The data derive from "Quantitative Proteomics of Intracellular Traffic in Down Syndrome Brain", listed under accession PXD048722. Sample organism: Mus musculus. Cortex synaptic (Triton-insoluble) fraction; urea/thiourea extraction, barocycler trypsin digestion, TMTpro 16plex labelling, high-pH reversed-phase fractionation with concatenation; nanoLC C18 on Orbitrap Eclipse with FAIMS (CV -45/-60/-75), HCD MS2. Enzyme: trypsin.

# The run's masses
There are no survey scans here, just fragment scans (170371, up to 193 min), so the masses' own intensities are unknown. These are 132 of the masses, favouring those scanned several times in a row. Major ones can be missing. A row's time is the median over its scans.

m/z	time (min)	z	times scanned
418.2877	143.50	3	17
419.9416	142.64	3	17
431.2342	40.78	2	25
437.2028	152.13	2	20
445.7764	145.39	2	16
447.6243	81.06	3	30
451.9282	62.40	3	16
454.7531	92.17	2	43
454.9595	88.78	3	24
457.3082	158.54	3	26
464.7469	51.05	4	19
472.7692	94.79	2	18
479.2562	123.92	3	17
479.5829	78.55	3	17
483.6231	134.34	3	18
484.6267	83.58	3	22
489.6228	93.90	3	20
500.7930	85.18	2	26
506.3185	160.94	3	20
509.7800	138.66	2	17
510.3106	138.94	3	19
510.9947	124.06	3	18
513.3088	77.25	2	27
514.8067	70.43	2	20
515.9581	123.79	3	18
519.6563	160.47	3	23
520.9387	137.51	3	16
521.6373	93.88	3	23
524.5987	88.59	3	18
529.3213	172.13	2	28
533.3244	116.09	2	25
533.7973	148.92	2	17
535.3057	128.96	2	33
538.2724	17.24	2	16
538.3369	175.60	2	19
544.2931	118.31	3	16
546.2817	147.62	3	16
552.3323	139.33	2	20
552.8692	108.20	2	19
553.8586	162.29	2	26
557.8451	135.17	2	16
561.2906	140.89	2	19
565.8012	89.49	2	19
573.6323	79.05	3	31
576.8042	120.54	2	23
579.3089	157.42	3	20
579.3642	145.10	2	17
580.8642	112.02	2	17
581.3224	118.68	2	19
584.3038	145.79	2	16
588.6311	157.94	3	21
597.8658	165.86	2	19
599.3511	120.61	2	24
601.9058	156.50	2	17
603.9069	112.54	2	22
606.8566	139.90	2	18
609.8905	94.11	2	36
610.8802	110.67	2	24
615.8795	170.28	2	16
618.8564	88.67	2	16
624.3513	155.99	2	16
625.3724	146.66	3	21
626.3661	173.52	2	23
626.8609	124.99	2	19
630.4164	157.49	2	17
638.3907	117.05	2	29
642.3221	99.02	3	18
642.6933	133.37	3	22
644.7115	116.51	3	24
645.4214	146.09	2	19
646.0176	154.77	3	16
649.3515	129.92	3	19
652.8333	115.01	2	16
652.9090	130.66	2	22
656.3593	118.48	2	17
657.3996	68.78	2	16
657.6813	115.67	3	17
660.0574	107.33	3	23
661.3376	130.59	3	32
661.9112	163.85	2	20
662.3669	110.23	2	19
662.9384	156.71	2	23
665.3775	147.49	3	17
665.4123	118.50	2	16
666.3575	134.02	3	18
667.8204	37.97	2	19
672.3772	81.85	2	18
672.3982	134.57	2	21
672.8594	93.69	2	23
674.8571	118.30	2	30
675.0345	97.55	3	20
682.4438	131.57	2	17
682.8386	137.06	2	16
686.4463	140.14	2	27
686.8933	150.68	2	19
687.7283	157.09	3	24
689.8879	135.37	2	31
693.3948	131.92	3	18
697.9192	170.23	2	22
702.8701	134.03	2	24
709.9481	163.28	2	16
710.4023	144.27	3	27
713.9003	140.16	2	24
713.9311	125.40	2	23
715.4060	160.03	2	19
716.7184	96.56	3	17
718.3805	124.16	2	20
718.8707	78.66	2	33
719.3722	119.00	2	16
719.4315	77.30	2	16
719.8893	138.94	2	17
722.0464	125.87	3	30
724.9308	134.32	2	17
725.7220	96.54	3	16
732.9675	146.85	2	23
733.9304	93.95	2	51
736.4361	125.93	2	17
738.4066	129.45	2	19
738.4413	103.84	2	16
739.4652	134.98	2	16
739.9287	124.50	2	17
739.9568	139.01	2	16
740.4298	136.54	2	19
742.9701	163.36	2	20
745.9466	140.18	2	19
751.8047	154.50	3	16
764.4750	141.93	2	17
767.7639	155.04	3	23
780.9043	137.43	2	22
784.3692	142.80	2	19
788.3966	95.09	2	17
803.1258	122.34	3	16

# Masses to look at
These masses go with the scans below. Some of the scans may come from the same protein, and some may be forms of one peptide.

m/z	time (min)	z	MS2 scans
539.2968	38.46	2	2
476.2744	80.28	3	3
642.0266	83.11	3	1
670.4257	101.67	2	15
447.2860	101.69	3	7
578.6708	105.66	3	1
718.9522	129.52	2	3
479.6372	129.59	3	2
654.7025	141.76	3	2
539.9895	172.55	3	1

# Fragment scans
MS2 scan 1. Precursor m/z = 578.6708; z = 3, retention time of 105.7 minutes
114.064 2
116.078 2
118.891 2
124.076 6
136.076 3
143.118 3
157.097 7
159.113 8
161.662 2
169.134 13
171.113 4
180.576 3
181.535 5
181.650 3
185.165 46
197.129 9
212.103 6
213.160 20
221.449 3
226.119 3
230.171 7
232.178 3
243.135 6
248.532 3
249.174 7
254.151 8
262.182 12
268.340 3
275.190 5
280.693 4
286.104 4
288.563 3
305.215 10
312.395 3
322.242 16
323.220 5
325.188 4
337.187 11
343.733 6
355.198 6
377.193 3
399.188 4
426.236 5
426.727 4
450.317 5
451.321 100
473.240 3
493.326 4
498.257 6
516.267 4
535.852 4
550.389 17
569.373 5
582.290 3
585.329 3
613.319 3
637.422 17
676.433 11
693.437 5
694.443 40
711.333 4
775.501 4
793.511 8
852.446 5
Interpreted peaks:
m/z 451.321: y_1 +K[TMTpro]
m/z 550.389: y_2 +V
m/z 637.422: y_3 +S
m/z 694.443: y_4 +G
m/z 793.511: y_5 +V
m/z 213.160: b_2 +VL
m/z 516.267: b_5 +ESS
m/z 613.319: b_6 +P
m/z 676.433: y_4-18
m/z 775.501: y_5-18
m/z 498.257: b_5-18
m/z 852.446: b_9-18
m/z 185.165: a_2
m/z 585.329: a_6
m/z 143.118: internal-AV-28
m/z 157.097: internal-VG
m/z 169.134: internal-PV-28
m/z 171.113: internal-AV
m/z 197.129: internal-PV
m/z 243.135: internal-LE
m/z 254.151: internal-PVG
m/z 355.198: internal-PVGT
m/z 426.236: internal-PVGTA
m/z 305.215: tag ion
Leading candidate: VLESSPVGTAVGSVK[TMTpro], probability 0.99

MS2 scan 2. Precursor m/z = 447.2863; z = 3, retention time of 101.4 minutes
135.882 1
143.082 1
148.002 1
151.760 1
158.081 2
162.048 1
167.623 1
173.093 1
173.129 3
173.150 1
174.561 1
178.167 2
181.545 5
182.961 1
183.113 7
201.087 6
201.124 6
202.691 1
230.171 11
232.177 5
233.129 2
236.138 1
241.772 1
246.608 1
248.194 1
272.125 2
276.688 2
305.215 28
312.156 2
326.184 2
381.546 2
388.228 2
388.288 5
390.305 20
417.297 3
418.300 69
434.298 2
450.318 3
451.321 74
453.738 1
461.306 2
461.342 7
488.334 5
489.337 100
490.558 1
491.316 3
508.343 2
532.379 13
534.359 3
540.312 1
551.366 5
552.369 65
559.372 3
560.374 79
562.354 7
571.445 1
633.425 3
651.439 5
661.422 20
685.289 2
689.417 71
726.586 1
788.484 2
Interpreted peaks:
m/z 451.321: y_1 +K[TMTpro]
m/z 552.369: y_2 +T
m/z 276.688: y_2^2
m/z 651.439: y_3 +V
m/z 418.300: b_1 +[TMTpro]-L
m/z 489.337: b_2 +A
m/z 560.374: b_3 +A
m/z 689.417: b_4 +E
m/z 788.484: b_5 +V
m/z 434.298: y_1-17
m/z 534.359: y_2-18
m/z 633.425: y_3-18
m/z 390.305: a_1
m/z 461.342: a_2
m/z 532.379: a_3
m/z 661.422: a_4
m/z 143.082: internal-AA
m/z 173.093: internal-AE-28
m/z 173.129: internal-VT-28
m/z 183.113: internal-VT-18
m/z 201.087: internal-AE
m/z 201.124: internal-VT
m/z 272.125: internal-AAE
m/z 305.215: tag ion
Leading candidate: [TMTpro]-LAAEVTK[TMTpro], probability 0.98

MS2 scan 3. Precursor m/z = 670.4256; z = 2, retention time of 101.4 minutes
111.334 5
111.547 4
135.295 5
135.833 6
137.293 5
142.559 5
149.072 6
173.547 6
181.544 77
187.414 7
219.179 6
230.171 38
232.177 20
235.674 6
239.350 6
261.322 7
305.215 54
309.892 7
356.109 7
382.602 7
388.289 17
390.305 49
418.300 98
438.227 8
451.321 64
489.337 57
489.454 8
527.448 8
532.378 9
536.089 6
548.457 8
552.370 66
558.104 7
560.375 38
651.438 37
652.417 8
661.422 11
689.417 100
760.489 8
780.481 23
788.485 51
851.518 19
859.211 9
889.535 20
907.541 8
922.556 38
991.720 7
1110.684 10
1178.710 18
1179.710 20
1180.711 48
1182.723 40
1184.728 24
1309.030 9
The same neutral mass as scan 2, at another charge and at about the same time. Recurring here: scan 2's b_1, b_2, b_3, b_4, b_5, y_1, y_2 and y_3.
Interpreted peaks:
m/z 451.321: y_1 +K[TMTpro]
m/z 552.370: y_2 +T
m/z 651.438: y_3 +V
m/z 780.481: y_4 +E
m/z 851.518: y_5 +A
m/z 922.556: y_6 +A
m/z 418.300: b_1 +[TMTpro]-L
m/z 489.337: b_2 +A
m/z 560.375: b_3 +A
m/z 689.417: b_4 +E
m/z 788.485: b_5 +V
m/z 889.535: b_6 +T
m/z 390.305: a_1
m/z 532.378: a_3
m/z 760.489: a_5
m/z 661.422: precursor-18^2
m/z 305.215: tag ion
Leading candidate: [TMTpro]-LAAEVTK[TMTpro], probability 0.99

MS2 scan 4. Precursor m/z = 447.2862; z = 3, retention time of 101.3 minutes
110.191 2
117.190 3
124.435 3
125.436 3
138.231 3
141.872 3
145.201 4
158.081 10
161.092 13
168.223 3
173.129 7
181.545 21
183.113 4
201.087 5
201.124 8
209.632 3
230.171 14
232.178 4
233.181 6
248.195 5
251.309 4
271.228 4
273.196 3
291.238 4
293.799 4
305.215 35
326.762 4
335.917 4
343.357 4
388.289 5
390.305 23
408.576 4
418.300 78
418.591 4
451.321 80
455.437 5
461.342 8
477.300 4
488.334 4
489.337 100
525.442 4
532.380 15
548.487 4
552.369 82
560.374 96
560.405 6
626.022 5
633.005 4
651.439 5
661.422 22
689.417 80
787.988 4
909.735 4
The same neutral mass as scan 3, at another charge and at about the same time. Recurring here: that scan's b_1, b_2, b_3, b_4, y_1, y_2 and y_3.
Interpreted peaks:
m/z 451.321: y_1 +K[TMTpro]
m/z 552.369: y_2 +T
m/z 651.439: y_3 +V
m/z 418.300: b_1 +[TMTpro]-L
m/z 489.337: b_2 +A
m/z 560.374: b_3 +A
m/z 689.417: b_4 +E
m/z 390.305: a_1
m/z 461.342: a_2
m/z 532.380: a_3
m/z 661.422: a_4
m/z 173.129: internal-VT-28
m/z 183.113: internal-VT-18
m/z 201.087: internal-AE
m/z 201.124: internal-VT
m/z 305.215: tag ion
Leading candidate: [TMTpro]-LAAEVTK[TMTpro], probability 0.98

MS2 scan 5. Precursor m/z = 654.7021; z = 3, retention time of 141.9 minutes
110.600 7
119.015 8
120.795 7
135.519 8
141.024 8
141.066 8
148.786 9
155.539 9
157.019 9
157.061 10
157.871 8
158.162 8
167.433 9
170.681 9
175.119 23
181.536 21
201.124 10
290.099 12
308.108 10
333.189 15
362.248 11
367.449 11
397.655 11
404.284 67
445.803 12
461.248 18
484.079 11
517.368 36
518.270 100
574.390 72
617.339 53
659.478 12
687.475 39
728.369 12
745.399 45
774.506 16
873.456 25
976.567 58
Interpreted peaks:
m/z 175.119: y_1 +R
m/z 333.189: y_3 +SA
m/z 461.248: y_5 +GA
m/z 518.270: y_6 +G
m/z 617.339: y_7 +V
m/z 745.399: y_8 +Q
m/z 873.456: y_9 +Q
m/z 404.284: b_1 +[TMTpro]-V
m/z 517.368: b_2 +I
m/z 574.390: b_3 +G
m/z 687.475: b_4 +L
m/z 774.506: b_5 +S
m/z 976.567: b_7 +SD
m/z 728.369: y_8-17
m/z 659.478: a_4
m/z 201.124: internal-LS
m/z 290.099: internal-SSD
Leading candidate: [TMTpro]-VIGLSSDLQQVGGASAR, probability 0.99

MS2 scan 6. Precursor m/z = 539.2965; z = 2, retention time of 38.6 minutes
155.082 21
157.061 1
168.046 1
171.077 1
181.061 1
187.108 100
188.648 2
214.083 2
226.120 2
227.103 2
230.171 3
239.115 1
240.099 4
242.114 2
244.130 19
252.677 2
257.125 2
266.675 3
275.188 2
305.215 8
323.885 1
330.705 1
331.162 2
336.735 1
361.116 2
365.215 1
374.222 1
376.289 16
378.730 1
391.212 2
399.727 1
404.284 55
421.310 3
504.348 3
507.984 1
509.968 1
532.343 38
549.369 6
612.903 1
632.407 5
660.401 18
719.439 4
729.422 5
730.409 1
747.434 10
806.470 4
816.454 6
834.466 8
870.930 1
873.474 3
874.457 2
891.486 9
Interpreted peaks:
m/z 187.108: y_2 +PA
m/z 244.130: y_3 +G
m/z 331.162: y_4 +S
m/z 404.284: b_1 +[TMTpro]-V
m/z 532.343: b_2 +Q
m/z 660.401: b_3 +Q
m/z 747.434: b_4 +S
m/z 834.466: b_5 +S
m/z 891.486: b_6 +G
m/z 226.120: y_3-18
m/z 729.422: b_4-18
m/z 730.409: b_4-17
m/z 816.454: b_5-18
m/z 873.474: b_6-18
m/z 874.457: b_6-17
m/z 376.289: a_1
m/z 504.348: a_2
m/z 632.407: a_3
m/z 719.439: a_4
m/z 806.470: a_5
m/z 155.082: internal-GP
m/z 242.114: internal-SGP
m/z 257.125: internal-QQ
m/z 305.215: tag ion
Leading candidate: [TMTpro]-VQQSSGPA, probability 0.99

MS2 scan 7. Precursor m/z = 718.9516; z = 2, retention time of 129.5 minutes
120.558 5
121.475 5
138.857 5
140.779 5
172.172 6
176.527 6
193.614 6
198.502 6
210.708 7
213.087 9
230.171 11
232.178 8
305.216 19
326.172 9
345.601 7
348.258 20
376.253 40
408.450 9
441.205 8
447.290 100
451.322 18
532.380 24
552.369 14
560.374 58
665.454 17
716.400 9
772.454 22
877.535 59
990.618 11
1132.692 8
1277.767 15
Interpreted peaks:
m/z 451.322: y_1 +K[TMTpro]
m/z 552.369: y_2 +T
m/z 665.454: y_3 +L
m/z 877.535: y_5 +PD
m/z 990.618: y_6 +L
m/z 376.253: b_1 +[TMTpro]-A
m/z 447.290: b_2 +A
m/z 560.374: b_3 +L
m/z 772.454: b_5 +PD
m/z 348.258: a_1
m/z 532.380: a_3
m/z 213.087: internal-PD
m/z 326.172: internal-LPD
m/z 305.216: tag ion
Leading candidate: [TMTpro]-AALPDLTK[TMTpro], probability 0.99

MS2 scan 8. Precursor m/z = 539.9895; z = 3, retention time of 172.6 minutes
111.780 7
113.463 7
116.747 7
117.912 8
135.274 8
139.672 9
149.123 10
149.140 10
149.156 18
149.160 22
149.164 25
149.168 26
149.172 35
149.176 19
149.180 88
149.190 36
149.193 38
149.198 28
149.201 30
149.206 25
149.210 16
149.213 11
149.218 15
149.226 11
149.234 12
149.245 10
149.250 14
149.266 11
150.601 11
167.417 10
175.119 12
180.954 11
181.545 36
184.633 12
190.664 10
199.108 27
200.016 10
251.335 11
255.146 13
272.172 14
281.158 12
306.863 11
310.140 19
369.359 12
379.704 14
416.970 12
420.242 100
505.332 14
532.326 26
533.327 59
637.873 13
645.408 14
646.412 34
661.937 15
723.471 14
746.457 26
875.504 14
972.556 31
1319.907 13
Interpreted peaks:
m/z 175.119: y_1 +R
m/z 272.172: y_2 +P
m/z 532.326: y_4 +FI
m/z 645.408: y_5 +L
m/z 746.457: y_6 +T
m/z 875.504: y_7 +E
m/z 972.556: y_8 +P
m/z 420.242: b_1 +[TMTpro]-D
m/z 533.327: b_2 +I
m/z 646.412: b_3 +I
m/z 255.146: y_2-17
m/z 505.332: a_2
Leading candidate: [TMTpro]-DIIPETLFIPR, probability 0.99

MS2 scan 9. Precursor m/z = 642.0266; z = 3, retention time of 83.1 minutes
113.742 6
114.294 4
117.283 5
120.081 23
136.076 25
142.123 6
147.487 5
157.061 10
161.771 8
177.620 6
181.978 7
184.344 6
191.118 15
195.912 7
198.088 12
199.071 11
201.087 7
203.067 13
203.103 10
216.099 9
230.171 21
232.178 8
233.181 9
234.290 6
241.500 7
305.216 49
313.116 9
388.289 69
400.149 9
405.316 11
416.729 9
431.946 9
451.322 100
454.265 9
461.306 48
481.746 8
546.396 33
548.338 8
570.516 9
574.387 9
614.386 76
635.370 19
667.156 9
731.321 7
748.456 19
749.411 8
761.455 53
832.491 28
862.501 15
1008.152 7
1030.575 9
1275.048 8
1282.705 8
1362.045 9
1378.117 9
Interpreted peaks:
m/z 451.322: y_1 +K[TMTpro]
m/z 614.386: y_2 +Y
m/z 761.455: y_3 +F
m/z 832.491: y_4 +A
m/z 546.396: b_2 +LK[TMTpro]
m/z 748.456: b_4 +SD
m/z 862.501: b_5 +N
m/z 198.088: internal-NT-18
m/z 201.087: internal-EA
m/z 203.067: internal-SD
m/z 216.099: internal-NT
m/z 635.370: internal-K[TMTpro]SD
m/z 749.411: internal-K[TMTpro]SDN
m/z 120.081: imm. F
m/z 136.076: imm. Y
m/z 305.216: tag ion
Leading candidate: LK[TMTpro]SDNTEAFYK[TMTpro], probability 0.99

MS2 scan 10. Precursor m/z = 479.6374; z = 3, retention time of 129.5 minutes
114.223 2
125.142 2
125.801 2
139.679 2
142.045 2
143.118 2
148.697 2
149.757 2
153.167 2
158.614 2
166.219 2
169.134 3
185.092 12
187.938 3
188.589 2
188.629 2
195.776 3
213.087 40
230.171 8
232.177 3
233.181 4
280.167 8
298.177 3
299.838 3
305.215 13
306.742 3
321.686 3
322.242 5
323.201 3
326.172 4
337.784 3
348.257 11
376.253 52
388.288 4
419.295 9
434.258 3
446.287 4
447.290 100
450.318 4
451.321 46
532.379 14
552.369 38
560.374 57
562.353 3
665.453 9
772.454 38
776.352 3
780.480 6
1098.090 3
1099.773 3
The same neutral mass as scan 7, at another charge and at about the same time. The peaks in common include that scan's b_1, b_2, b_3, b_5, y_1, y_2 and y_3.
Interpreted peaks:
m/z 451.321: y_1 +K[TMTpro]
m/z 552.369: y_2 +T
m/z 665.453: y_3 +L
m/z 780.480: y_4 +D
m/z 376.253: b_1 +[TMTpro]-A
m/z 447.290: b_2 +A
m/z 560.374: b_3 +L
m/z 772.454: b_5 +PD
m/z 348.257: a_1
m/z 419.295: a_2
m/z 532.379: a_3
m/z 185.092: internal-PD-28
m/z 213.087: internal-PD
m/z 326.172: internal-LPD
m/z 305.215: tag ion
Leading candidate: [TMTpro]-AALPDLTK[TMTpro], probability 0.99

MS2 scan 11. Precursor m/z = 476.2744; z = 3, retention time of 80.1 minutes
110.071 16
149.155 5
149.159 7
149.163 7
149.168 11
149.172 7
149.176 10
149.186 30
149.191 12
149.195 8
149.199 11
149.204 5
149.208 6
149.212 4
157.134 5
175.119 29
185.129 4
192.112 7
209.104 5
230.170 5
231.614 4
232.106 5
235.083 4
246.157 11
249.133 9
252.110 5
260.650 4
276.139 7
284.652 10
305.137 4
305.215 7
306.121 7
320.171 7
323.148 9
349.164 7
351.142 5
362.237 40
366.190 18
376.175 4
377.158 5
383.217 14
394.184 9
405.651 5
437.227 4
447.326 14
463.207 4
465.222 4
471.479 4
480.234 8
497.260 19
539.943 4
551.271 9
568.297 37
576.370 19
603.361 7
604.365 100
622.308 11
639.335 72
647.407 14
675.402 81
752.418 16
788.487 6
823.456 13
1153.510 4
Interpreted peaks:
m/z 175.119: y_1 +R
m/z 246.157: y_2 +A
m/z 383.217: y_3 +H
m/z 192.112: y_3^2
m/z 497.260: y_4 +N
m/z 249.133: y_4^2
m/z 568.297: y_5 +A
m/z 284.652: y_5^2
m/z 639.335: y_6 +A
m/z 320.171: y_6^2
m/z 752.418: y_7 +L
m/z 823.456: y_8 +A
m/z 362.237: b_1 +[TMTpro]-G
m/z 604.365: b_3 +LE
m/z 675.402: b_4 +A
m/z 788.487: b_5 +L
m/z 366.190: y_3-17
m/z 480.234: y_4-17
m/z 551.271: y_5-17
m/z 276.139: y_5-17^2
m/z 622.308: y_6-17
m/z 447.326: a_2
m/z 576.370: a_3
m/z 647.407: a_4
m/z 157.134: internal-AL-28
m/z 185.129: internal-AL
m/z 209.104: internal-HA
m/z 252.110: internal-NH
m/z 323.148: internal-ANH
m/z 394.184: internal-AANH
m/z 110.071: imm. H
m/z 305.215: tag ion
Leading candidate: [TMTpro]-GLEALAANHAR, probability 0.99

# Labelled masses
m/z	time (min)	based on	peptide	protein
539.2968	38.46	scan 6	[TMTpro]-VQQSSGPA	Timm10
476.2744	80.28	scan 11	[TMTpro]-GLEALAANHAR	Yars2
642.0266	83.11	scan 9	LK[TMTpro]SDNTEAFYK[TMTpro]	Dnajc3
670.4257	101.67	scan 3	[TMTpro]-LAAEVTK[TMTpro]	Yars2
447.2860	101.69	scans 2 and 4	[TMTpro]-LAAEVTK[TMTpro]	Yars2
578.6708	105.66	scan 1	VLESSPVGTAVGSVK[TMTpro]	Cdh10
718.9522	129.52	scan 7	[TMTpro]-AALPDLTK[TMTpro]	Dnajc3
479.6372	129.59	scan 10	[TMTpro]-AALPDLTK[TMTpro]	Dnajc3
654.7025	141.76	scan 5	[TMTpro]-VIGLSSDLQQVGGASAR	Eif3f
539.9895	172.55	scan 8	[TMTpro]-DIIPETLFIPR	Cdh10

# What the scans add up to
- Scans 1 and 8: 2 peptides of Cadherin-10 (Cdh10, P70408). These scans cover residues 278-292 and 689-699 of its 788 residues.
- Scans 2, 3, 4 and 11: 2 peptides of Tyrosine--tRNA ligase, mitochondrial (Yars2, Q8BYL4). These scans cover residues 142-152 and 344-350 of its 472 residues.
- Scans 7, 9 and 10: 2 peptides of DnaJ homolog subfamily C member 3 (Dnajc3, Q91YW3). These scans cover residues 89-96 and 217-227 of its 504 residues.